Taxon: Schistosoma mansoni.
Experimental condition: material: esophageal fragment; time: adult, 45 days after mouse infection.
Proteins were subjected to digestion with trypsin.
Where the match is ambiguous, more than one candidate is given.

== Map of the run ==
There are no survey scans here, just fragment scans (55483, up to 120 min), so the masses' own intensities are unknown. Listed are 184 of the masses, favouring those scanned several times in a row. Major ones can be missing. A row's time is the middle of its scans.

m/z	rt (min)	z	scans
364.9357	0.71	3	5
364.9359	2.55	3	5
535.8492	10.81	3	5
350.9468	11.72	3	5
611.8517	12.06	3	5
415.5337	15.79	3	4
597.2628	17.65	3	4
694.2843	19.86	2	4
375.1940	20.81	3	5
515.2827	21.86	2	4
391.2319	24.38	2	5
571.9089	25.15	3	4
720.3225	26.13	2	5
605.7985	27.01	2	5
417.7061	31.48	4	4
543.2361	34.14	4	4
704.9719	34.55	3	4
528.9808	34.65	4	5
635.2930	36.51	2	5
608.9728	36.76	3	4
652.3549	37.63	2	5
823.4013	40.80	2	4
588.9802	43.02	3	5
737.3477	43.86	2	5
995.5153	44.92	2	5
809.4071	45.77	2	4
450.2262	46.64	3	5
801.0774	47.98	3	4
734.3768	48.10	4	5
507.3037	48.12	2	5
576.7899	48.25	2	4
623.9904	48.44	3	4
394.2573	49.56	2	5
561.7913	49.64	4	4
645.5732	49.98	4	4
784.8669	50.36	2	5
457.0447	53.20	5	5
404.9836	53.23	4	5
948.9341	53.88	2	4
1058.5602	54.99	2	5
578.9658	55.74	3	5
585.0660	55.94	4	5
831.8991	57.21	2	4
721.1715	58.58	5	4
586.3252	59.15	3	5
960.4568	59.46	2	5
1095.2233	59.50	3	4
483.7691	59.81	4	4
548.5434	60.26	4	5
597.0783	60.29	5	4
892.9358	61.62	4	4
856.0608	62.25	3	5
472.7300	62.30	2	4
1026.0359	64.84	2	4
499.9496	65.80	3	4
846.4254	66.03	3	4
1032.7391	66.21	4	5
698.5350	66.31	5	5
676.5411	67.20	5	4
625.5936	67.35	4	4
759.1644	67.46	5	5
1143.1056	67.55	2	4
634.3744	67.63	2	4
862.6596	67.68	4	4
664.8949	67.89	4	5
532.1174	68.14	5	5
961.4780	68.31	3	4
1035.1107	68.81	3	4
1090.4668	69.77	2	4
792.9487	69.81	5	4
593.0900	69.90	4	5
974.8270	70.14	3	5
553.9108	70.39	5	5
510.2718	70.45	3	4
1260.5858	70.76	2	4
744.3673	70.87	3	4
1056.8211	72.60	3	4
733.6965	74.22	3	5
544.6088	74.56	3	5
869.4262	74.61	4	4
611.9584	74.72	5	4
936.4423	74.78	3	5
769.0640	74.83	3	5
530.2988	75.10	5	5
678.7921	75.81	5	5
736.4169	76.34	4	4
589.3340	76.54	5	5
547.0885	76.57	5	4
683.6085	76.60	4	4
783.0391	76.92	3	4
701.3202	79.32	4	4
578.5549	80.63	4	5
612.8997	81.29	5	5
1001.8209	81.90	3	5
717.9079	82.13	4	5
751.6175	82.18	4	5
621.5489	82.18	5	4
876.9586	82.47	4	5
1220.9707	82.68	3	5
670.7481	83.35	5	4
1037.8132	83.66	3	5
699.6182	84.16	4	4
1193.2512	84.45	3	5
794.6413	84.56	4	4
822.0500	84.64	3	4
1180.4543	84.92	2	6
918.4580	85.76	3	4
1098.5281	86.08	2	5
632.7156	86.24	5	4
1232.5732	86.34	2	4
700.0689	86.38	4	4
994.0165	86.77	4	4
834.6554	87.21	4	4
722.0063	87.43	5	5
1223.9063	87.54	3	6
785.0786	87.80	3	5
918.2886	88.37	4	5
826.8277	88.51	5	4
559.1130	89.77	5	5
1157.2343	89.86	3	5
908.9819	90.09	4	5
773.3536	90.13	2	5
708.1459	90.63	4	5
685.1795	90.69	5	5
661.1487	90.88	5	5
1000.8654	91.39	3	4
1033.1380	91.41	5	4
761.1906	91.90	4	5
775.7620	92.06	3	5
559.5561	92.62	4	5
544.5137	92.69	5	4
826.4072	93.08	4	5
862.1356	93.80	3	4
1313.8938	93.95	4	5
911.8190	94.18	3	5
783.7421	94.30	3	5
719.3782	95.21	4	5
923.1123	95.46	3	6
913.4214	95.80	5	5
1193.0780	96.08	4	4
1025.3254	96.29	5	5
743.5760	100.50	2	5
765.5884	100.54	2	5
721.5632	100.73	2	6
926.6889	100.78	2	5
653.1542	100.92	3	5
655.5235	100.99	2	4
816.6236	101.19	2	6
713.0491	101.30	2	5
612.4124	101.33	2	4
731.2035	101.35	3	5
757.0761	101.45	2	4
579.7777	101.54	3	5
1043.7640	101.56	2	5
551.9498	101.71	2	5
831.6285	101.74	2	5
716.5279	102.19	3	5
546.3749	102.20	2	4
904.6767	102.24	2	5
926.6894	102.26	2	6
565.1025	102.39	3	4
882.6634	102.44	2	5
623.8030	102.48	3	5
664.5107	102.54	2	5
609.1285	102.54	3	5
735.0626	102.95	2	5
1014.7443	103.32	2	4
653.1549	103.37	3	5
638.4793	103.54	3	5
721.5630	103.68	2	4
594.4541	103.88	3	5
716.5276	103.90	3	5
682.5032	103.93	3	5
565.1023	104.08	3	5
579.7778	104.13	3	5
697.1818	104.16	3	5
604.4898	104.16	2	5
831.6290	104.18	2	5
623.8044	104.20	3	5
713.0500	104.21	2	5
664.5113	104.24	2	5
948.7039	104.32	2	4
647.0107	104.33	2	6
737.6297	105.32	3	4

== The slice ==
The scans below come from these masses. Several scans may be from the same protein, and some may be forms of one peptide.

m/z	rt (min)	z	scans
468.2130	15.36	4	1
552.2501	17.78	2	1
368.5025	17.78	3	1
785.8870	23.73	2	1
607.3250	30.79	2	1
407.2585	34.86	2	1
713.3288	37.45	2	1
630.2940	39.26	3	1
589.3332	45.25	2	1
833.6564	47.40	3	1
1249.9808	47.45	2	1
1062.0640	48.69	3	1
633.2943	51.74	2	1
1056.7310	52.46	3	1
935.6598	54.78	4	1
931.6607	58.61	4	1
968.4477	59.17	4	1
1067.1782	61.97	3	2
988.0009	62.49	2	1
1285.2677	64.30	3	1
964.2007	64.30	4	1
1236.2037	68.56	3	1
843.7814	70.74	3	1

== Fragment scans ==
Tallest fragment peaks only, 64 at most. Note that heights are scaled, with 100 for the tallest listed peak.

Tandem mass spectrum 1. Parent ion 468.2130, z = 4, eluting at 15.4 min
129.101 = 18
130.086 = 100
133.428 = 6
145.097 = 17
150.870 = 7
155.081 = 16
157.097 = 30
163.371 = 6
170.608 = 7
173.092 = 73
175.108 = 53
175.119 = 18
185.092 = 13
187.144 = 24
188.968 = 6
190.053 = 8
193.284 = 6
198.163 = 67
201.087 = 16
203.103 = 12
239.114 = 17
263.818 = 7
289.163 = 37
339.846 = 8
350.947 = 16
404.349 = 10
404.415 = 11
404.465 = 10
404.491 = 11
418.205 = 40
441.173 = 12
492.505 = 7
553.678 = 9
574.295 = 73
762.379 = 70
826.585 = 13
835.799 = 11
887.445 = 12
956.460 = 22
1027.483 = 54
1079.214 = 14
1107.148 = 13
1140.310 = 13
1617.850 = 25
Possible peptides:
- TTAESDTHAGHSTGVEGGR (confidence 90%)
From: DIF_7 (B8Y6H5)
Annotation: y6 = 574.295, y8 = 762.379, a2 = 175.108, y4 = 418.205, y3 = 289.163, y10 = 956.460, y1 = 175.119, b2-H2O = 185.092, internal-SDTH = 441.173, b2 = 203.103

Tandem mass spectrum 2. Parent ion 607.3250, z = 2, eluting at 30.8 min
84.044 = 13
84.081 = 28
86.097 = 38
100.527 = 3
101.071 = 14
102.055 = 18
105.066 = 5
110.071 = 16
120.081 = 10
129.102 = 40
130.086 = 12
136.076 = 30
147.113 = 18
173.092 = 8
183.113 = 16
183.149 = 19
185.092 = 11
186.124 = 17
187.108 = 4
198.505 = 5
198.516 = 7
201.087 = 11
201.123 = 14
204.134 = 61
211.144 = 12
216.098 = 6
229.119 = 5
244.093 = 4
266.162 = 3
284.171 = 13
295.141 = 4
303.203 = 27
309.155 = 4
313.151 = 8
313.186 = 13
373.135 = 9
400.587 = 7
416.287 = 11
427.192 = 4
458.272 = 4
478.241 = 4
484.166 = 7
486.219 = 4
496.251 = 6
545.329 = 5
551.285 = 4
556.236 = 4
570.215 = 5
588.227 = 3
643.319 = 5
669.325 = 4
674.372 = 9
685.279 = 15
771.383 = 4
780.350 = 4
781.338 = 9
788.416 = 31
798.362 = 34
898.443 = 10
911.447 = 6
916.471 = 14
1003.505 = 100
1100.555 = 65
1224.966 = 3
Possible peptides:
- LPSQNEEIVGK (confidence 99%)
From: Low-density lipoprotein receptor (Ldl) (A0A3Q0KD55)
Annotation: y9 = 1003.505, y10 = 1100.555, y2 = 204.134, y1-H2O = 129.102, imm(L/I) = 86.097, b7 = 798.362, y7 = 788.416, imm(K-NH3) = 84.081, y3 = 303.203, a2 = 183.149, imm(E) = 102.055, y1 = 147.113, y2-H2O = 186.124, internal-PSQNEE = 685.279, y8 = 916.471, imm(Q) = 101.071, imm(E-H2O) = 84.044, b2 = 211.144, y1-NH3 = 130.086, internal-PS = 185.092, y4 = 416.287, internal-NEE = 373.135, b7-NH3 = 781.338, y6 = 674.372, internal-PSQ = 313.151, b8 = 911.447, internal-SQ = 216.098, y5 = 545.329, b7-H2O = 780.350, internal-PSQ-H2O = 295.141, internal-NEEI = 486.219, internal-PSQNE = 556.236, internal-PSQN = 427.192, internal-NE = 244.093, y7-NH3 = 771.383, y2-NH3 = 187.108, b6 = 669.325

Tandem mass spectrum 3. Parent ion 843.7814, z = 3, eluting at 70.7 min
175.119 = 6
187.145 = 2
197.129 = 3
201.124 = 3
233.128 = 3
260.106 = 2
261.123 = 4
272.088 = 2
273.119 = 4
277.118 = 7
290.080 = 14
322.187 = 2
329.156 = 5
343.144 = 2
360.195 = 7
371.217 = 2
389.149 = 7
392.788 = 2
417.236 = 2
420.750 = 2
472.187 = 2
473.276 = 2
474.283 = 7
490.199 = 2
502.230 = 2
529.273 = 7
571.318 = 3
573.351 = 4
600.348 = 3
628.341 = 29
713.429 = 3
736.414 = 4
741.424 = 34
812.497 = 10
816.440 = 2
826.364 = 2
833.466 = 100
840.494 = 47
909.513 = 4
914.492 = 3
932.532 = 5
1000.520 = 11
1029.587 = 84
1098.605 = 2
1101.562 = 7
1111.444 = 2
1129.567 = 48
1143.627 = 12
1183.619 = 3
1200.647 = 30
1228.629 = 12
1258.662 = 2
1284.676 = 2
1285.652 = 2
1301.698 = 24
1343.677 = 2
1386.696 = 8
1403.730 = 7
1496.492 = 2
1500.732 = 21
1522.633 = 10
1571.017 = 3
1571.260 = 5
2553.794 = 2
Possible peptides:
- RGDTVVLVC(+57.02)EVTGNPVPYVIWR (confidence 99%)
From: Low-density lipoprotein receptor (Ldl) (A0A3Q0KD55)
Annotation: y6 = 833.466, y8 = 1029.587, b10 = 1129.567, b8 = 840.494, b7 = 741.424, y10 = 1200.647, b6 = 628.341, y11 = 1301.698, b14 = 1500.732, internal-C(+57.02)E = 290.080, y9 = 1143.627, b11 = 1228.629, b9 = 1000.520, a8 = 812.497, b13 = 1386.696, y3 = 474.283, internal-VC(+57.02)E = 389.149, y5-NH3++ = 360.195, b5 = 529.273, y1 = 175.119, b3 = 329.156, y7 = 932.532, y4 = 573.351, internal-TGN = 273.119, y5 = 736.414, internal-PY = 261.123, y10-NH3 = 1183.619, internal-TV = 201.124, a7 = 713.429, a6 = 600.348, internal-PV = 197.129, internal-PY-CO = 233.128, y11-NH3 = 1284.676, y6-NH3 = 816.440, internal-PYVI = 473.276, b8++ = 420.750, internal-LVC(+57.02)E = 502.230, b7++ = 371.217, internal-C(+57.02)EVT = 490.199, internal-VC(+57.02) = 260.106, y6++ = 417.236

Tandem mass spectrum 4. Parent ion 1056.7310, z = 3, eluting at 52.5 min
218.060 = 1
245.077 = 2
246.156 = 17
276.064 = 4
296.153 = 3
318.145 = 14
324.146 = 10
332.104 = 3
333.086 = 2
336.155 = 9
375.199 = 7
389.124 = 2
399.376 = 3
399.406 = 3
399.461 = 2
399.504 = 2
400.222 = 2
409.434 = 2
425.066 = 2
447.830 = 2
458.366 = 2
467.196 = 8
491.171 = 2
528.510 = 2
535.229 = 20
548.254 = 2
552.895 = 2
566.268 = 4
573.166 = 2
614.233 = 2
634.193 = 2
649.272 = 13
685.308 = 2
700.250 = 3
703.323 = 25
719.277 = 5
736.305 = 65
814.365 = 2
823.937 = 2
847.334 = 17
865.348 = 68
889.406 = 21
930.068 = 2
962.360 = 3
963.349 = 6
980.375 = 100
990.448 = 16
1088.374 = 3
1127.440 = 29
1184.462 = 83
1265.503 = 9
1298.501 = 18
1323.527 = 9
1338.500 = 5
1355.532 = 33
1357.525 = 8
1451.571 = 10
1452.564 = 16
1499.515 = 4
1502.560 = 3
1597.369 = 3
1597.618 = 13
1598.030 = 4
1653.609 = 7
Possible peptides:
- STFMVHWTC(+57.02)DGESDC(+57.02)GNGFDESNC(+57.02)EAR (confidence 99%)
From: Low-density lipoprotein receptor (Ldl) (A0A3Q0KD55)
Annotation: y8 = 980.375, y10 = 1184.462, y7 = 865.348, y6 = 736.305, y12 = 1355.532, y9 = 1127.440, b6 = 703.323, b7 = 889.406, y4 = 535.229, y11 = 1298.501, y2 = 246.156, y7-H2O = 847.334, b8 = 990.448, b12 13C = 1452.564, b3-H2O = 318.145, y5 = 649.272, internal-HW = 324.146, b12 = 1451.571, b10 = 1265.503, b3 = 336.155, b4 = 467.196, y3 = 375.199, y8-NH3 = 963.349, y12-NH3 = 1338.500, y6-NH3 = 719.277, b5 = 566.268, internal-C(+57.02)D = 276.064, internal-C(+57.02)GN = 332.104, y8-H2O = 962.360, internal-HW-CO = 296.153, b5-H2O = 548.254, internal-C(+57.02)DG = 333.086, internal-DE = 245.077, internal-C(+57.02)GNG = 389.124, b6-H2O = 685.308, internal-C(+57.02)G = 218.060

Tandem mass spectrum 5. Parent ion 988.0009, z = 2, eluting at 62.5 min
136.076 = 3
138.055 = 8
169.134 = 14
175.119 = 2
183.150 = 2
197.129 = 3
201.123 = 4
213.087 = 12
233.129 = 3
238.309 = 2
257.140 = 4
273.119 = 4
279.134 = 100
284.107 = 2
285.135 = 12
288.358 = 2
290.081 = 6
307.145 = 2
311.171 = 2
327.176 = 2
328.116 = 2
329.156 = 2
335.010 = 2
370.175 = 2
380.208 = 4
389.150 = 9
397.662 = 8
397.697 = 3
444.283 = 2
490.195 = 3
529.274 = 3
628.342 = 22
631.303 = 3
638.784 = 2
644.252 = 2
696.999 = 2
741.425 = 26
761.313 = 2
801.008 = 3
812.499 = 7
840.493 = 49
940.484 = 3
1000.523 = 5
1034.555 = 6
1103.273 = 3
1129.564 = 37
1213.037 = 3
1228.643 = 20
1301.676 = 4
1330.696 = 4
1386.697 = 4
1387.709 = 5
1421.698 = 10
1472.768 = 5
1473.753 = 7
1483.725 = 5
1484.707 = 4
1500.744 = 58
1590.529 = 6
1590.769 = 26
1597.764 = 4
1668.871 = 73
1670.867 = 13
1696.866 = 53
Compared with scan 3, the neutral mass is about 554.34 Da lighter. Recurring here: scan 3's b6, b7, b8, b9, b10, b11, b13 and b14. Shifted by that mass: that scan's y6 to 279.134 (y2 here).
Possible peptides:
- RGDTVVLVC(+57.02)EVTGNPVPY (confidence 99%)
From: Low-density lipoprotein receptor (Ldl) (A0A3Q0KD55)
Annotation: y2 = 279.134, a16 = 1668.871, b14 = 1500.744, b16 = 1696.866, b8 = 840.493, b10 = 1129.564, b7 = 741.425, b6 = 628.342, b11 = 1228.643, internal-PV-CO = 169.134, internal-VC(+57.02)E = 389.150, a8 = 812.499, internal-C(+57.02)E = 290.081, b13 13C = 1387.709, b14-NH3 = 1483.725, b9 = 1000.523, b13 = 1386.697, internal-TV = 201.123, internal-TGN = 273.119, internal-C(+57.02)EVT = 490.195, imm(Y) = 136.076, internal-PV = 197.129, b5 = 529.274, internal-TGNP = 370.175, b3 = 329.156, internal-NPV = 311.171

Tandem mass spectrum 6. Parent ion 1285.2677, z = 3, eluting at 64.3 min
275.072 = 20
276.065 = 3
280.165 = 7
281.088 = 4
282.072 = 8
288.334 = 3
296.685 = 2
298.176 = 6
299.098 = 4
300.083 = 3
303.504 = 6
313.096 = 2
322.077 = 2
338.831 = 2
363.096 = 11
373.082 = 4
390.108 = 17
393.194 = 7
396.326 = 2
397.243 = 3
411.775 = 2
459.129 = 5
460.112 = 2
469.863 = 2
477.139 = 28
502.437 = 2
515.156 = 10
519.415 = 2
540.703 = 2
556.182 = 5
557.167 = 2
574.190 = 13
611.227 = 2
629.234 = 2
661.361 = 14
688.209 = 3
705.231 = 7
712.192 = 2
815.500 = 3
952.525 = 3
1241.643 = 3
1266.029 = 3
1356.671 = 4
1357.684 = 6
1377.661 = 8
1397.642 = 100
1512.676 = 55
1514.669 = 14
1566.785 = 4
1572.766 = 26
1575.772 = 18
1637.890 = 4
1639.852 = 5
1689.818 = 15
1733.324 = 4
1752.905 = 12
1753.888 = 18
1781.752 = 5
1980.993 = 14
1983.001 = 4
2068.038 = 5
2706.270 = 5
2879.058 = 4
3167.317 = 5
Possible peptides:
- NC(+57.02)DSPMPTVVSTLTISNVRPGDDGIYNC(+57.02)EGLSGATR (confidence 60%)
From: Low-density lipoprotein receptor (Ldl) (A0A3Q0KD55), if the peptide is right
Annotation: y13 = 1397.642, y14 = 1512.676, b4 = 477.139, b3 = 390.108, y7 = 661.361, b5 = 574.190, internal-C(+57.02)DS = 363.096, internal-PTV-H2O = 280.165, b6 = 705.231, internal-PTV = 298.176, y17 = 1781.752, b5-H2O = 556.182, b4-H2O = 459.129, b3-NH3 = 373.082, internal-PTVV = 397.243, internal-C(+57.02)D = 276.065, b6-NH3 = 688.209, b5-NH3 = 557.167, b4-NH3 = 460.112

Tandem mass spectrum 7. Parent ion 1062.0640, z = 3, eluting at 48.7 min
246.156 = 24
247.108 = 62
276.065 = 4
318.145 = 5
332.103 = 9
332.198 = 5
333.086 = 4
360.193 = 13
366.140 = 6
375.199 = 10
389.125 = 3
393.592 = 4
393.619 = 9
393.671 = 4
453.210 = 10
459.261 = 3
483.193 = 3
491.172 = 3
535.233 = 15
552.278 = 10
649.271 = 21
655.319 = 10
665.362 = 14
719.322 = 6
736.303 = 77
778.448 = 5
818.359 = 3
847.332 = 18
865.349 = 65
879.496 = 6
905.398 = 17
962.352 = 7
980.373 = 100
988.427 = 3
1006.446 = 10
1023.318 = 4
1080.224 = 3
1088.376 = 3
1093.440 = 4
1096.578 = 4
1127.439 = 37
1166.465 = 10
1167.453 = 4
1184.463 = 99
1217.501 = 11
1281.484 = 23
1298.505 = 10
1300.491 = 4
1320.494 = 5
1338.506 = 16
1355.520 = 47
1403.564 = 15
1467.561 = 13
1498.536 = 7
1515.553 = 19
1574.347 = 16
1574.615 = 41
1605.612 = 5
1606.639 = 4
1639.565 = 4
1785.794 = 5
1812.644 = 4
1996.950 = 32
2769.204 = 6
Compared with scan 4, this peptide measures about 16.00 Da heavier. The peaks in common include that scan's y5, y6, y7, y8, y9, y10, y11 and y12. Moved by the same mass: scan 4's b4 to 483.193, b6 to 719.322, b7 to 905.398, b8 to 1006.446, b10 to 1281.484.
Possible peptides:
- STFM(+15.99)VHWTC(+57.02)DGESDC(+57.02)GNGFDESNC(+57.02)EAR (confidence 99%)
From: Low-density lipoprotein receptor (Ldl) (A0A3Q0KD55)
Annotation: y8 = 980.373, y10 = 1184.463, y6 = 736.303, y7 = 865.349, y12 = 1355.520, y9 = 1127.439, y2 = 246.156, b10 = 1281.484, y5 = 649.271, y13 = 1515.553, y7-H2O = 847.332, b7 = 905.398, b11 = 1338.506, b12-CH4SO = 1403.564, y4 = 535.233, b12 = 1467.561, b10-CH4SO = 1217.501, b7++ = 453.210, y3 = 375.199, b9 = 1166.465, b8 = 1006.446, b6-CH4SO = 655.319, y11 = 1298.505, internal-C(+57.02)GN = 332.103, y25++ = 1498.536, y8-H2O = 962.352, b6 = 719.322, b11-H2O = 1320.494, b3-H2O = 318.145, internal-C(+57.02)D = 276.065, y10-NH3 = 1167.453, internal-C(+57.02)DG = 333.086, internal-C(+57.02)GNG = 389.125, b4 = 483.193, b8-H2O = 988.427

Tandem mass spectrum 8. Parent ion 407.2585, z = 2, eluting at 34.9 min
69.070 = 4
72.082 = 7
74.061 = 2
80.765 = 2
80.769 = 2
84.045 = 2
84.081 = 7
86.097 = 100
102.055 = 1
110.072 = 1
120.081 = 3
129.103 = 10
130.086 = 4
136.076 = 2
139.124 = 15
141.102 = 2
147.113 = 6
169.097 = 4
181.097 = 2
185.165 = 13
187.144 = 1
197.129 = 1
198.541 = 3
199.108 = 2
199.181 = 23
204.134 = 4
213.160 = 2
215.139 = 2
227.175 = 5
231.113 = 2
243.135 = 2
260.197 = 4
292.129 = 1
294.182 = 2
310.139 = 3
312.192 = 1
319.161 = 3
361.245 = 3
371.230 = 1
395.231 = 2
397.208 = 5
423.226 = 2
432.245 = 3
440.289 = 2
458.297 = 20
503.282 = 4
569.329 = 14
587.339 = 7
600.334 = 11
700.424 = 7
Possible peptides: no confident match

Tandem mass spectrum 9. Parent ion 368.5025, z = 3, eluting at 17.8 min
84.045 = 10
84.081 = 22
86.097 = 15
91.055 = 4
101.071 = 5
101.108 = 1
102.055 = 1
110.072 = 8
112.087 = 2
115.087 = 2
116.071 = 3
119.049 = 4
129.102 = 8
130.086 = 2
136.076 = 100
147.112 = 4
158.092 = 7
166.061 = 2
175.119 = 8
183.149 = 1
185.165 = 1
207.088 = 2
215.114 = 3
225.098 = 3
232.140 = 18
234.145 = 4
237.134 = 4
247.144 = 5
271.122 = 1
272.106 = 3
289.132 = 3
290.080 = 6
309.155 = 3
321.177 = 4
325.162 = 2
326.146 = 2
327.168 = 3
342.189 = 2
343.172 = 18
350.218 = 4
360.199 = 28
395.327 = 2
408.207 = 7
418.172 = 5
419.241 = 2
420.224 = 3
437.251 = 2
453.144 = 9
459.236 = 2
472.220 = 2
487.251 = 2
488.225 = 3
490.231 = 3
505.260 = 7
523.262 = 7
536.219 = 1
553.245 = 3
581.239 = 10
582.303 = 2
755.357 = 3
Possible peptides:
- KC(+57.02)EYYQGR (confidence 99%)
From: Low-density lipoprotein receptor (Ldl) (A0A3Q0KD55)
Annotation: imm(Y) = 136.076, y3 = 360.199, imm(K-NH3) = 84.081, y2 = 232.140, y3-NH3 = 343.172, b4 = 581.239, imm(E-H2O) = 84.045, internal-C(+57.02)EY = 453.144, y1 = 175.119, y4 = 523.262, y1-NH3 = 158.092, internal-C(+57.02)E = 290.080, imm(Q) = 101.071, b3 = 418.172, b2 = 289.132, y2-NH3 = 215.114, a4 = 553.245, b2-NH3 = 272.106, y3-H2O = 342.189, imm(R-NH3) = 112.087, imm(E) = 102.055, b2-H2O = 271.122, a1 = 101.108
Probable co-eluting peptide: IVHSYPSSSK [z=3] - y1 = 147.112, y2 = 234.145, y3 = 321.177, b3 = 350.218, y4 = 408.207, b4 = 437.251, y5 = 505.260, y7 = 755.357

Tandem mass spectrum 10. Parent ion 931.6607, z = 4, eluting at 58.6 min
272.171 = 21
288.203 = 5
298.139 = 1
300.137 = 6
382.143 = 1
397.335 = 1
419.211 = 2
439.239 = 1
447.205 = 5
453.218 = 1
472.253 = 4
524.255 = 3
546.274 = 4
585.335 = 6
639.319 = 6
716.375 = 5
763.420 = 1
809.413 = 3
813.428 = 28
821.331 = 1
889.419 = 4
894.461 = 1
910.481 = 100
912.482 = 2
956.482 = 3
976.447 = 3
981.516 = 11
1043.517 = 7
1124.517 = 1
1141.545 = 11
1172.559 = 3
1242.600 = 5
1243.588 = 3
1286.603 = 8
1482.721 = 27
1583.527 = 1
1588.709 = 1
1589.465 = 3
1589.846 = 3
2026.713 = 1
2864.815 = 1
Possible peptides:
- QIPMAFVC(+57.02)DKDRDC(+57.02)SDGEDELTC(+57.02)APPMIAEPR (confidence 90%)
From: Low-density lipoprotein receptor (Ldl) (A0A3Q0KD55)
Annotation: y8 = 910.481, y7 = 813.428, y2 = 272.171, y10 = 1141.545, y9 = 981.516, internal-PMA = 300.137, internal-PPMIAE = 639.319, y5 = 585.335, y11 = 1242.600, y6 = 716.375, internal-PMAF = 447.205, y4 = 472.253, internal-PMAFV = 546.274, b10-H2O = 1172.559, b5-NH3 = 524.255, b4-NH3 = 453.218, internal-PPMI = 439.239, internal-AEP = 298.139, y10-NH3 = 1124.517

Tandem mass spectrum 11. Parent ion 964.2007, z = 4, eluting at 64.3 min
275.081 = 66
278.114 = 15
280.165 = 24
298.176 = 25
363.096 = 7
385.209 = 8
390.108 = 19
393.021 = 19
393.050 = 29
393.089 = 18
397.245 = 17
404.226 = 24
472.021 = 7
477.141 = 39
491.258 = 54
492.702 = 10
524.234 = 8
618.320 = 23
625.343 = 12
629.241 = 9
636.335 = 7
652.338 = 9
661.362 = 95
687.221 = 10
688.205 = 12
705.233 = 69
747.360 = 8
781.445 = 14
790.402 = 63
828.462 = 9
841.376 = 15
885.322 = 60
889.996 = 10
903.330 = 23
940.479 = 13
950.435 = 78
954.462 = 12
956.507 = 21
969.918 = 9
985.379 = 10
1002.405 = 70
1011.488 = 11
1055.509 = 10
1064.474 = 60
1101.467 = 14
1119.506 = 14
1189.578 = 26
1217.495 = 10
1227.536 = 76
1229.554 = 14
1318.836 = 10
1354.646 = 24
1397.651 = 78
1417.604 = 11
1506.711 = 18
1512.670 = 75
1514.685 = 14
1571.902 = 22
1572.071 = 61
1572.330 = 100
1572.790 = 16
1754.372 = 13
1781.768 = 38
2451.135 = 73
Possible peptides:
- NC(+57.02)DSPMPTVVSTLTISNVRPGDDGIYNC(+57.02)EGLSGATR (confidence 99%)
From: Low-density lipoprotein receptor (Ldl) (A0A3Q0KD55)
Annotation: y7 = 661.362, y9 = 950.435, y13 = 1397.651, y11 = 1227.536, y14 = 1512.670, b9 = 1002.405, b6 = 705.233, b2 = 275.081, y8 = 790.402, b8-H2O = 885.322, y10 = 1064.474, y5 = 491.258, b4 = 477.141, y17 = 1781.768, internal-PTV = 298.176, y4 = 404.226, internal-PTV-H2O = 280.165, b8 = 903.330, b3 = 390.108, internal-PTVV = 397.245, internal-YN = 278.114, b10 = 1101.467, y21++ = 1119.506, b6-NH3 = 688.205, b9-NH3 = 985.379, b6-H2O = 687.221, y10-NH3++ = 524.234, internal-C(+57.02)DS = 363.096

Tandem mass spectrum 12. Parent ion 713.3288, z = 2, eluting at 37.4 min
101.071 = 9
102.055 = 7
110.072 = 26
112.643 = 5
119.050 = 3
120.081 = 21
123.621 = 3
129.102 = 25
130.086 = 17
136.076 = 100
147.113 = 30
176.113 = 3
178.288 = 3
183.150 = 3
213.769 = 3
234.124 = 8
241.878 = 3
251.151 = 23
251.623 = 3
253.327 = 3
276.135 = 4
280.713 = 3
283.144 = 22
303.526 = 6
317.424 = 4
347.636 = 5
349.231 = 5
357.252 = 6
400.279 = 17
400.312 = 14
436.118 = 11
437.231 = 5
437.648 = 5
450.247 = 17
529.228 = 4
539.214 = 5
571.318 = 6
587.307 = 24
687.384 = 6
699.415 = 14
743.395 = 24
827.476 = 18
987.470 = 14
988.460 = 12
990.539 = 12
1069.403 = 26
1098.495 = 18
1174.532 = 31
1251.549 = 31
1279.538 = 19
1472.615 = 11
Possible peptides:
- C(+39.99)EYYQGREPIK (confidence 70%)
From: Low-density lipoprotein receptor (Ldl) (A0A3Q0KD55), if the peptide is right
Annotation: imm(Y) = 136.076, a10 = 1251.549, y1 = 147.113, b8 = 1069.403, y1-H2O = 129.102, b10 = 1279.538, y7 = 827.476, y1-NH3 = 130.086, y6 = 699.415, y8 = 990.539, b3 = 436.118, imm(Q) = 101.071, imm(E) = 102.055, y3 = 357.252

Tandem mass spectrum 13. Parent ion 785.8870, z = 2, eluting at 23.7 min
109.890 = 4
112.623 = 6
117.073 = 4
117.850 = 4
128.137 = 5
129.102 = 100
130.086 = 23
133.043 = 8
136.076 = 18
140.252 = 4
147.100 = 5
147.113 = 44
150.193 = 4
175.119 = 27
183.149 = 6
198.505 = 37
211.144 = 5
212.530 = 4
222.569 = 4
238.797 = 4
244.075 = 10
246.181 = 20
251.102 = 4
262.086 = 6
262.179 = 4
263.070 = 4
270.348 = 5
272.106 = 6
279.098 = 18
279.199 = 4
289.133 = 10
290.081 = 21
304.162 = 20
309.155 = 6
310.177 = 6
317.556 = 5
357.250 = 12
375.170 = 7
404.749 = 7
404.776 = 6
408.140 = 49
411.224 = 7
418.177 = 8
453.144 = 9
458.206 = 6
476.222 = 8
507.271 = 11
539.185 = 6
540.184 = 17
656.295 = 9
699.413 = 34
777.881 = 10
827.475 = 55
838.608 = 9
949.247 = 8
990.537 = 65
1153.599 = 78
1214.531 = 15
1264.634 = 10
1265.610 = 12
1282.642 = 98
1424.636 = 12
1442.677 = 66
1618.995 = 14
Against scan 9, the neutral mass is about 467.27 Da heavier. Recurring here: scan 9's b2 and b3. Moved by the same mass: that scan's y2 to 699.413 (y6 here), y3 to 827.475 (y7 here), y4 to 990.537 (y8 here).
Possible peptides:
- KC(+57.02)EYYQGREPIK (confidence 99%)
From: Low-density lipoprotein receptor (Ldl) (A0A3Q0KD55)
Annotation: y1-H2O = 129.102, y10 = 1282.642, y9 = 1153.599, y11 = 1442.677, y8 = 990.537, y7 = 827.475, y1 = 147.113, y6 = 699.413, y1-NH3 = 130.086, internal-C(+57.02)E = 290.081, imm(Y) = 136.076, b9 = 1214.531, y10-NH3 = 1265.610, y3 = 357.250, y10-H2O = 1264.634, b2 = 289.133, b10++ = 656.295, internal-C(+57.02)EY = 453.144, imm(C(cam)) = 133.043, b3 = 418.177, b2-NH3 = 272.106, internal-PI-CO = 183.149, internal-C(+57.02)E-CO = 262.086, internal-PI = 211.144

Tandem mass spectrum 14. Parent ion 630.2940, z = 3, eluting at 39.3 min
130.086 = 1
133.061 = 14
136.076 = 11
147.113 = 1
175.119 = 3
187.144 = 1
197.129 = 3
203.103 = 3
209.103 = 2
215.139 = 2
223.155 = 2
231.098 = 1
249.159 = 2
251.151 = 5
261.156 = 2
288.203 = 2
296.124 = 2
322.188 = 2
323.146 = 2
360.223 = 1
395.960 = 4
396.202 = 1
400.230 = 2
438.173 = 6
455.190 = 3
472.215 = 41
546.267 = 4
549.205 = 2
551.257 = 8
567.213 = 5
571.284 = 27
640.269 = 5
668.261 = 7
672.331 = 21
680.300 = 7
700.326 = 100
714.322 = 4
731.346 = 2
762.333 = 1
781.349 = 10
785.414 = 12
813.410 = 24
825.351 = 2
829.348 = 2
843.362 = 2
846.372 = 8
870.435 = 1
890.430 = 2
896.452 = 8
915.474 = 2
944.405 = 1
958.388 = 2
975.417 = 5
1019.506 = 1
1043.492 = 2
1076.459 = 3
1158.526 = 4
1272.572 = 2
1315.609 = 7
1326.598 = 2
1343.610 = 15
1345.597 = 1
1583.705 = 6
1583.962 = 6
Possible peptides:
- RAEDVELTEDNAHLYN (confidence 99%)
From: ATP synthase subunit epsilon, mitochondrial (A0A5K4F785)
Annotation: b6 = 700.326, b4 = 472.215, b5 = 571.284, b7 = 813.410, a6 = 672.331, b12 = 1343.610, y1 = 133.061, a7 = 785.414, imm(Y) = 136.076, y7 = 846.372, b8-H2O = 896.452, a12 = 1315.609, internal-DNAH = 438.173, y8 = 975.417, internal-HL = 251.151, b10 = 1158.526, y4 = 546.267, y6-NH3 = 714.322, internal-LT-H2O = 197.129, internal-TE-CO = 203.103, b4-NH3 = 455.190, y9 = 1076.459, internal-LT = 215.139, internal-HL-CO = 223.155, y2 = 296.124, y7-NH3 = 829.348, internal-AHL = 322.188, internal-NAH = 323.146, y8-NH3 = 958.388, b11 = 1272.572, y6 = 731.346, b9 = 1043.492, internal-AH = 209.103, internal-TE = 231.098, internal-LT-CO = 187.144

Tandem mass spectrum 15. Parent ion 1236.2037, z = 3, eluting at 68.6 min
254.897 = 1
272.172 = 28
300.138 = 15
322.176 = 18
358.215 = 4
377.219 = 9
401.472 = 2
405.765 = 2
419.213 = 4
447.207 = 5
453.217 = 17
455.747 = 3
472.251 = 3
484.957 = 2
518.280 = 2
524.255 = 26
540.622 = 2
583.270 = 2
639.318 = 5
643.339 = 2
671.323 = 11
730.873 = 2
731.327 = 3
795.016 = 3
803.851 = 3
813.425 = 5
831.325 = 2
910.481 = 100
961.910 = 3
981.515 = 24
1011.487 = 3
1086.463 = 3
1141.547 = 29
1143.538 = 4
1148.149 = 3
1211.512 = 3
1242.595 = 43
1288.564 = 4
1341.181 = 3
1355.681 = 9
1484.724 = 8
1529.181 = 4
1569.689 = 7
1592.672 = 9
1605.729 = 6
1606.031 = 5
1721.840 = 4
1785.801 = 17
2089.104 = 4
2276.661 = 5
Relative to scan 10, the neutral mass is about 17.02 Da lighter. The peaks in common include scan 10's y2, y4, y7, y8, y9, y10 and y11.
Possible peptides:
- (-17.03)-QIPMAFVC(+57.02)DKDRDC(+57.02)SDGEDELTC(+57.02)APPMIAEPR (confidence 90%)
From: Low-density lipoprotein receptor (Ldl) (A0A3Q0KD55)
Annotation: y8 = 910.481, y11 = 1242.595, y10 = 1141.547, y2 = 272.172, b5 = 524.255, y9 = 981.515, b3 = 322.176, b4 = 453.217, y16 = 1785.801, internal-PMA = 300.138, b6 = 671.323, y12 = 1355.681, y13 = 1484.724, internal-PMAF = 447.207, internal-PPMIAE = 639.318, y7 = 813.425, b11 = 1288.564, y8++ = 455.747, y4 = 472.251

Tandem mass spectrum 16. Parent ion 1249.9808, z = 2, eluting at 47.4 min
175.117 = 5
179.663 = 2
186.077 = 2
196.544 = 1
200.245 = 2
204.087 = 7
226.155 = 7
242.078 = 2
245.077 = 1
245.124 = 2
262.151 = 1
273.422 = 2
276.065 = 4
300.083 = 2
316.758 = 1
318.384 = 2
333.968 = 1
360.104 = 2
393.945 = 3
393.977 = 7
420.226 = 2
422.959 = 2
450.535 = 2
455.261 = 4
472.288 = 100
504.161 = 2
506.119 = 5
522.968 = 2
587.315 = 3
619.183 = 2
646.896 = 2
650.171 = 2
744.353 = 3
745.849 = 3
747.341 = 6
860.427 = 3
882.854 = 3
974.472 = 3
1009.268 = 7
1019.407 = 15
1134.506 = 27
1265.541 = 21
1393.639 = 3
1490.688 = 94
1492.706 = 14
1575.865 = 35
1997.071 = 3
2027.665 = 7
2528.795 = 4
Possible peptides:
- DC(+57.02)DDGSDEDPKMC(+57.02)NIC(+57.02)DPLSR (confidence 99%)
From: Low-density lipoprotein receptor (Ldl) (A0A3Q0KD55)
Annotation: y4 = 472.288, y12 = 1490.688, y9 = 1134.506, y10 = 1265.541, internal-PK = 226.155, b17 = 2027.665, b9 = 1009.268, y6 = 747.341, y1 = 175.117, b4 = 506.119, b2 = 276.065, y4-NH3 = 455.261, y8 = 974.472, y11 = 1393.639, y7 = 860.427, y5 = 587.315, internal-PKMC(+57.02)NI = 744.353, y12++ = 745.849, internal-DED = 360.104, b6 = 650.171, y2-NH3 = 245.124, internal-DE = 245.077, y2 = 262.151

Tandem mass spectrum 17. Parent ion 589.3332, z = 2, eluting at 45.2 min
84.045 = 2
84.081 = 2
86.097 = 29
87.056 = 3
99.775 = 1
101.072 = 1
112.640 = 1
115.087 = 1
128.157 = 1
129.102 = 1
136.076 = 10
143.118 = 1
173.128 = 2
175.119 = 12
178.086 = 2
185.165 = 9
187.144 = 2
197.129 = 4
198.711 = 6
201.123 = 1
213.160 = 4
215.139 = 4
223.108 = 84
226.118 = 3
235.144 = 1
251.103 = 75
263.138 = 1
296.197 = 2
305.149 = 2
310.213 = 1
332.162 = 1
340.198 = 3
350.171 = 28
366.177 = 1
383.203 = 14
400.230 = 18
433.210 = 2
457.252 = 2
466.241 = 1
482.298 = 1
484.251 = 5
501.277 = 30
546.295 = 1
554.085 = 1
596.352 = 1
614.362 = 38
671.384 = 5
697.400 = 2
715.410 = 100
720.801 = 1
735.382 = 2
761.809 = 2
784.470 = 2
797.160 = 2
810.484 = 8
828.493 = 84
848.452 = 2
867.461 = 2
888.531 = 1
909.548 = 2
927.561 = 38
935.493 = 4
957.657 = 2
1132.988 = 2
Possible peptides:
- SYVLTITPQR (confidence 99%)
From: Low-density lipoprotein receptor (Ldl) (A0A3Q0KD55)
Annotation: y6 = 715.410, y7 = 828.493, a2 = 223.108, b2 = 251.103, y5 = 614.362, y8 = 927.561, y4 = 501.277, imm(L/I) = 86.097, b3 = 350.171, y3 = 400.230, y3-NH3 = 383.203, y1 = 175.119, imm(Y) = 136.076, internal-VL-CO = 185.165, y7-H2O = 810.484, y4-NH3 = 484.251, internal-VL = 213.160, internal-LT = 215.139, internal-LT-H2O = 197.129, internal-PQ = 226.118, y8-H2O = 909.548, internal-LT-CO = 187.144, y6-H2O = 697.400, imm(Q-NH3) = 84.045, b5-H2O = 546.295, internal-YV-CO = 235.144, y5-H2O = 596.352, internal-YV = 263.138, b3-H2O = 332.162, imm(Q) = 101.072

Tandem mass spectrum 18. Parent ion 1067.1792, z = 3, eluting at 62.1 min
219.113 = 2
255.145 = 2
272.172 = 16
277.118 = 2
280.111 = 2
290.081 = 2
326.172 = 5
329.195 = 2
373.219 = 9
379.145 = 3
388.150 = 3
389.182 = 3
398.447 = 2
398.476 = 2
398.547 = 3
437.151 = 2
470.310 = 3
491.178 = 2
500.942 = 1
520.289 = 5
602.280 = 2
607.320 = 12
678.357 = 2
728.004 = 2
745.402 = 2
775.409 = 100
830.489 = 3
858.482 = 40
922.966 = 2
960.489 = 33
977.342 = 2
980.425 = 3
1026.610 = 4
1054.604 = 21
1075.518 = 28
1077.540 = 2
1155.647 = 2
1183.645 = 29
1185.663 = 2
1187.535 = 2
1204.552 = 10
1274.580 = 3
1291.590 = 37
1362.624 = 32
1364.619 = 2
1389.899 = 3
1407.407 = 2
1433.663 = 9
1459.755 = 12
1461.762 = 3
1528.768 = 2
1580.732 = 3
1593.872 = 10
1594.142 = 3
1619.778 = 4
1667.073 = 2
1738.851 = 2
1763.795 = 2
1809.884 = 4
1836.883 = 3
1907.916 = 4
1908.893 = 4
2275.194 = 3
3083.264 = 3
Possible peptides:
- LTVRPYQPVEFEC(+57.02)FAASEDGQPASFTPR (confidence 99%)
From: Low-density lipoprotein receptor (Ldl) (A0A3Q0KD55)
Annotation: y7 = 775.409, b7 = 858.482, y12 = 1291.590, y9 = 960.489, y13 = 1362.624, b10 = 1183.645, y10 = 1075.518, b9 = 1054.604, y2 = 272.172, y5 = 607.320, b12 = 1459.755, y11 = 1204.552, y3 = 373.219, y14 = 1433.663, internal-PVE = 326.172, y4 = 520.289, a9 = 1026.610, b13 = 1619.778, a7 = 830.489, internal-C(+57.02)FA = 379.145, b4 = 470.310, y15 = 1580.732, internal-PYQ = 389.182, internal-FEC(+57.02) = 437.151, internal-FA = 219.113, y2-NH3 = 255.145, y6 = 678.357, a10 = 1155.647, internal-EC(+57.02) = 290.081, internal-PVEFE = 602.280, y11-NH3 = 1187.535, internal-EF = 277.118

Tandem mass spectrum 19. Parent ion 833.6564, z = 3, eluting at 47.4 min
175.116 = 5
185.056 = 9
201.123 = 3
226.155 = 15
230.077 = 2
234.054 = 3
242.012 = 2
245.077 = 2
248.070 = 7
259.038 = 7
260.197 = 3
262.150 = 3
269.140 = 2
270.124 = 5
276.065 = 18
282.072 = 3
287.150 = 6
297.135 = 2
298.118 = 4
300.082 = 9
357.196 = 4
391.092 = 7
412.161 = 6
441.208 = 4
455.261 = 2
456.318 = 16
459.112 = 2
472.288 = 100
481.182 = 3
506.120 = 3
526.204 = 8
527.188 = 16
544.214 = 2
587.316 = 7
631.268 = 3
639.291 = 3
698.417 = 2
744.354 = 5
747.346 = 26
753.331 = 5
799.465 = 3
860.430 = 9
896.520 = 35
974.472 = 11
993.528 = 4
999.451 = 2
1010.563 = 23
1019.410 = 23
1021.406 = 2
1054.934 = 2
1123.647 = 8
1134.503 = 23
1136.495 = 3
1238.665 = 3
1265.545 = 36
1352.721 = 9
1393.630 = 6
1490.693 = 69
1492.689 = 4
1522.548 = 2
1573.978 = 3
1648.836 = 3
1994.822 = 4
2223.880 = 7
Same neutral mass as scan 16, at another charge and at about the same time. Shared peaks include that scan's y5, y6, y7, y8, y9, y10, y11 and y12.
Possible peptides:
- DC(+57.02)DDGSDEDPKMC(+57.02)NIC(+57.02)DPLSR (confidence 99%)
From: Low-density lipoprotein receptor (Ldl) (A0A3Q0KD55)
Annotation: y4 = 472.288, y12 = 1490.693, y10 = 1265.545, y6 = 747.346, y9 = 1134.503, b2 = 276.065, internal-PK = 226.155, y8 = 974.472, y7 = 860.430, b3 = 391.092, a2 = 248.070, y5 = 587.316, y19 = 2223.880, y11 = 1393.630, internal-PKMC(+57.02)NI = 744.354, y1 = 175.116, internal-PKM = 357.196, internal-PKMC(+57.02)N = 631.268, b4 = 506.120, y2 = 262.150, internal-LS = 201.123, y18++ = 1054.934, internal-DE = 245.077, y4-NH3 = 455.261
Probable co-eluting peptide: QWNDINPTNQPVIK [z=2] - y2 = 260.197, y4 = 456.318, b4 = 544.214, y6 = 698.417, y7 = 799.465, y8 = 896.520, y9 = 1010.563, y10 = 1123.647, y12 = 1352.721

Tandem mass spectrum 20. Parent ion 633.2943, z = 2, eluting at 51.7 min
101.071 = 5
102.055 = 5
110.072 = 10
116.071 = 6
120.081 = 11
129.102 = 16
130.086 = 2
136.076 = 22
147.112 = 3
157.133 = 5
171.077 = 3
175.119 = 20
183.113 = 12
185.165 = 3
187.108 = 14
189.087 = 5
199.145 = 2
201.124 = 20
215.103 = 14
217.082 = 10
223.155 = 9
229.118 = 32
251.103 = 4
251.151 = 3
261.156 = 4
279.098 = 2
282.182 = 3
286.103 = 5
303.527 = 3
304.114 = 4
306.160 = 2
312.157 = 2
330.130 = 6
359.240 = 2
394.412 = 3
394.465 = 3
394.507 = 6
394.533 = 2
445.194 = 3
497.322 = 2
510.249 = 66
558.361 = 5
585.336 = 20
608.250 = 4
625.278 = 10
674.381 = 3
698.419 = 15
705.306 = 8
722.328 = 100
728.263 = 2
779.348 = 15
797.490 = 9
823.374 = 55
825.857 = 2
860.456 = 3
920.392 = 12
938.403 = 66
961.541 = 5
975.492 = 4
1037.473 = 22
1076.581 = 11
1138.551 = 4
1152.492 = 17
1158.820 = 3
Possible peptides:
- LDVDTPDGFMR (confidence 99%)
From: Low-density lipoprotein receptor (Ldl) (A0A3Q0KD55)
Annotation: y6 = 722.328, y4 = 510.249, y8 = 938.403, y7 = 823.374, b2 = 229.118, y9 = 1037.473, a2 = 201.124, y1 = 175.119, y10 = 1152.492, internal-DV-CO = 187.108, internal-DV = 215.103, y8-H2O = 920.392, imm(F) = 120.081, internal-DT = 217.082, y5 = 625.278, y6-NH3 = 705.306, internal-DVD = 330.130, y5-NH3 = 608.250, y2 = 306.160
Probable co-eluting peptide: STDYVLPEALR [z=2] - b2 = 189.087, b3 = 304.114, y3 = 359.240, y5 = 585.336, y6 = 698.419, y7 = 797.490

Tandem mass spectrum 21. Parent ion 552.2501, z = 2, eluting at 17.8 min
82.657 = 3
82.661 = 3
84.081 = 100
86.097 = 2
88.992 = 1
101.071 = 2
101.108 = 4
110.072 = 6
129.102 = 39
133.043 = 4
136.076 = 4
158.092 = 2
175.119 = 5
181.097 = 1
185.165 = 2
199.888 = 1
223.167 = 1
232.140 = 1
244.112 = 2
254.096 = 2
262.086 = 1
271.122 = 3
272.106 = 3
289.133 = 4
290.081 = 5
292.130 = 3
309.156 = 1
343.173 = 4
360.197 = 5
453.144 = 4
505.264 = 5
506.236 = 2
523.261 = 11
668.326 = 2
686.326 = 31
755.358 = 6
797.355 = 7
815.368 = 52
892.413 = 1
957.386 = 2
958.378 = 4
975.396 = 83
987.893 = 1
Same neutral mass as scan 9, at another charge and at about the same time. Recurring here: that scan's b2, y1, y2, y3 and y4.
Possible peptides:
- KC(+57.02)EYYQGR (confidence 99%)
From: Low-density lipoprotein receptor (Ldl) (A0A3Q0KD55)
Annotation: imm(K-NH3) = 84.081, y7 = 975.396, y6 = 815.368, y5 = 686.326, y4 = 523.261, y6-H2O = 797.355, y1 = 175.119, internal-C(+57.02)E = 290.081, y3 = 360.197, imm(Y) = 136.076, internal-C(+57.02)EY = 453.144, a1 = 101.108, imm(C(cam)) = 133.043, y3-NH3 = 343.173, b2 = 289.133, y7-NH3 = 958.378, b2-NH3 = 272.106, b2-H2O = 271.122, internal-YQ = 292.130, y1-NH3 = 158.092, y4-NH3 = 506.236, imm(Q) = 101.071, y7-H2O = 957.386, y2 = 232.140, internal-C(+57.02)E-CO = 262.086
Probable co-eluting peptide: IVHSYPSSSK [z=2] - y5 = 505.264, y6 = 668.326, y7 = 755.358, y8 = 892.413

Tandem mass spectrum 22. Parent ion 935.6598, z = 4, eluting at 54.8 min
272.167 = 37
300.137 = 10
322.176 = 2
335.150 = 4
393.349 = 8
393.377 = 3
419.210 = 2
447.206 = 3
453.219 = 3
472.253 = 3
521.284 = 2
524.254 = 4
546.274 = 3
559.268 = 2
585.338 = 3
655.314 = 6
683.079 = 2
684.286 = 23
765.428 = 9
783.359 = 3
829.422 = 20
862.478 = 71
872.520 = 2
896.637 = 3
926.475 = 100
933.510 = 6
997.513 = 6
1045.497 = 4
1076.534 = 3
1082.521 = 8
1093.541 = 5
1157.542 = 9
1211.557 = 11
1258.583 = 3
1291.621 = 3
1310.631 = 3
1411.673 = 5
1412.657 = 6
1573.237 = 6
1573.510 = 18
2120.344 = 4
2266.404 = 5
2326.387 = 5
Relative to scan 10, the neutral mass is about 16.00 Da heavier. The peaks in common include that scan's y2, y4 and y5. Shifted by that mass: that scan's y7 to 829.422, y8 to 926.475, y9 to 997.513, y10 to 1157.542, y11 to 1258.583.
Possible peptides:
- QIPMAFVC(+57.02)DKDRDC(+57.02)SDGEDELTC(+57.02)APPM(+15.99)IAEPR (confidence 90%)
From: Low-density lipoprotein receptor (Ldl) (A0A3Q0KD55)
Annotation: y8 = 926.475, y8-CH4SO = 862.478, y2 = 272.167, y7 = 829.422, internal-PMA = 300.137, y7-CH4SO = 765.428, y10 = 1157.542, y9-CH4SO = 933.510, internal-PPM(+15.99)IAE = 655.314, y9 = 997.513, y10-CH4SO = 1093.541, b5-NH3 = 524.254, y11 = 1258.583, b4-NH3 = 453.219, y5 = 585.338, internal-PMAF = 447.206, y4 = 472.253, internal-PMAFV = 546.274, b3-NH3 = 322.176

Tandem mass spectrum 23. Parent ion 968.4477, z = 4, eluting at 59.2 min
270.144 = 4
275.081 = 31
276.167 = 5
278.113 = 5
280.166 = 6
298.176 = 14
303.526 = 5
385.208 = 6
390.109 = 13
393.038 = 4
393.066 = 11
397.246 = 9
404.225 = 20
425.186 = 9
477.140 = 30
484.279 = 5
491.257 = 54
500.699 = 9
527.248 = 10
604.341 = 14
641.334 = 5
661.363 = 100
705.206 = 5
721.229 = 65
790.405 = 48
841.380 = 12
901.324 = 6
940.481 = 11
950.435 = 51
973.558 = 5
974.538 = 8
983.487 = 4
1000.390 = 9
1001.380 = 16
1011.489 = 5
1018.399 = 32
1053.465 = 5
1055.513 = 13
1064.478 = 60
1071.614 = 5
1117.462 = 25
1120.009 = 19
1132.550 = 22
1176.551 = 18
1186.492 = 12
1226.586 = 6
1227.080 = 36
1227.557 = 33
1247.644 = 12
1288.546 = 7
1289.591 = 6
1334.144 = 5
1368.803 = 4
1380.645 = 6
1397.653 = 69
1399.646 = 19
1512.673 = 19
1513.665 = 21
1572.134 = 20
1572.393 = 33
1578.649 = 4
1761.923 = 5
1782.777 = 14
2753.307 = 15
Against scan 11, the neutral mass is about 16.99 Da heavier. Shared peaks include scan 11's y4, y5, y7, y8, y9, y10, y13 and y14.
Possible peptides:
- NC(+57.02)DSPM(+15.99)PTVVSTLTISN(+0.98)VRPGDDGIYNC(+57.02)EGLSGATR (confidence 60%)
- NC(+57.02)DSP(+15.99)MPTVVSTLTISN(+0.98)VRPGDDGIYNC(+57.02)EGLSGATR (confidence 15%)
Positional isomers that this scan does not fully resolve.
From: Low-density lipoprotein receptor (Ldl) (A0A3Q0KD55), if the peptide is right
Annotation for the first candidate: y7 = 661.363, y13 = 1397.653, b6 = 721.229, y10 = 1064.478, y5 = 491.257, y9 = 950.435, y8 = 790.405, y23++ = 1227.080, b9 = 1018.399, b2 = 275.081, b4 = 477.140, b10 = 1117.462, y14 13C = 1513.665, y4 = 404.225, y21++ = 1120.009, y14 = 1512.673, y22++ = 1176.551, b9-NH3 = 1001.380, y6 = 604.341, internal-PTV = 298.176, b3 = 390.109, b11-H2O = 1186.492, internal-PTVV = 397.246, b9-H2O = 1000.390, internal-PTV-H2O = 280.166, b8-H2O = 901.324, internal-PTVVS = 484.279, internal-PM(+15.99)PTVV = 641.334, y2 = 276.167, y25++ = 1334.144, b10-CH4SO = 1053.465, internal-YN = 278.113

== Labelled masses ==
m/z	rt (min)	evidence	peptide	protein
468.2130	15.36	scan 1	TTAESDTHAGHSTGVEGGR	DIF_7 (B8Y6H5)
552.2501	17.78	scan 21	KC(+57.02)EYYQGR	Low-density lipoprotein receptor (Ldl) (A0A3Q0KD55)
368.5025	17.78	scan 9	KC(+57.02)EYYQGR	Low-density lipoprotein receptor (Ldl) (A0A3Q0KD55)
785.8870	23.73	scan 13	KC(+57.02)EYYQGREPIK	Low-density lipoprotein receptor (Ldl) (A0A3Q0KD55)
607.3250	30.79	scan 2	LPSQNEEIVGK	Low-density lipoprotein receptor (Ldl) (A0A3Q0KD55)
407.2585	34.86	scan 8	no label	-
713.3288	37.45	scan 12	C(+39.99)EYYQGREPIK (uncertain)	Low-density lipoprotein receptor (Ldl) (A0A3Q0KD55), if the peptide is right
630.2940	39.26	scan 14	RAEDVELTEDNAHLYN	ATP synthase subunit epsilon, mitochondrial (A0A5K4F785)
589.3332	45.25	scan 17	SYVLTITPQR	Low-density lipoprotein receptor (Ldl) (A0A3Q0KD55)
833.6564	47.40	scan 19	DC(+57.02)DDGSDEDPKMC(+57.02)NIC(+57.02)DPLSR	Low-density lipoprotein receptor (Ldl) (A0A3Q0KD55)
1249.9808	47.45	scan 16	DC(+57.02)DDGSDEDPKMC(+57.02)NIC(+57.02)DPLSR	Low-density lipoprotein receptor (Ldl) (A0A3Q0KD55)
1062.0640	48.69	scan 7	STFM(+15.99)VHWTC(+57.02)DGESDC(+57.02)GNGFDESNC(+57.02)EAR	Low-density lipoprotein receptor (Ldl) (A0A3Q0KD55)
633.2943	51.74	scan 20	LDVDTPDGFMR	Low-density lipoprotein receptor (Ldl) (A0A3Q0KD55)
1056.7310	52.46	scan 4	STFMVHWTC(+57.02)DGESDC(+57.02)GNGFDESNC(+57.02)EAR	Low-density lipoprotein receptor (Ldl) (A0A3Q0KD55)
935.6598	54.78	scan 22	QIPMAFVC(+57.02)DKDRDC(+57.02)SDGEDELTC(+57.02)APPM(+15.99)IAEPR	Low-density lipoprotein receptor (Ldl) (A0A3Q0KD55)
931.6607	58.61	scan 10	QIPMAFVC(+57.02)DKDRDC(+57.02)SDGEDELTC(+57.02)APPMIAEPR	Low-density lipoprotein receptor (Ldl) (A0A3Q0KD55)
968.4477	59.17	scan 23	NC(+57.02)DSPM(+15.99)PTVVSTLTISN(+0.98)VRPGDDGIYNC(+57.02)EGLSGATR (uncertain)	Low-density lipoprotein receptor (Ldl) (A0A3Q0KD55), if the peptide is right
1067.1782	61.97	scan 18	LTVRPYQPVEFEC(+57.02)FAASEDGQPASFTPR	Low-density lipoprotein receptor (Ldl) (A0A3Q0KD55)
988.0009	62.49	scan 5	RGDTVVLVC(+57.02)EVTGNPVPY	Low-density lipoprotein receptor (Ldl) (A0A3Q0KD55)
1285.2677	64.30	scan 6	NC(+57.02)DSPMPTVVSTLTISNVRPGDDGIYNC(+57.02)EGLSGATR (uncertain)	Low-density lipoprotein receptor (Ldl) (A0A3Q0KD55), if the peptide is right
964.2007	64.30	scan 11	NC(+57.02)DSPMPTVVSTLTISNVRPGDDGIYNC(+57.02)EGLSGATR	Low-density lipoprotein receptor (Ldl) (A0A3Q0KD55)
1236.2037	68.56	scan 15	(-17.03)-QIPMAFVC(+57.02)DKDRDC(+57.02)SDGEDELTC(+57.02)APPMIAEPR	Low-density lipoprotein receptor (Ldl) (A0A3Q0KD55)
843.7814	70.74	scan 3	RGDTVVLVC(+57.02)EVTGNPVPYVIWR	Low-density lipoprotein receptor (Ldl) (A0A3Q0KD55)

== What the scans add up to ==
- Scans 2, 3, 4, 5, 7, 9, 10, 11, 13, 15, 16, 17, 18, 19, 20, 21 and 22: 12 peptides of Low-density lipoprotein receptor (Ldl) (A0A3Q0KD55). These scans cover residues 583-593, 622-632, 640-677, 759-818, 836-867, 875-896 and 917-952 of its 964 residues. Scans 6, 12 and 23 may belong here too.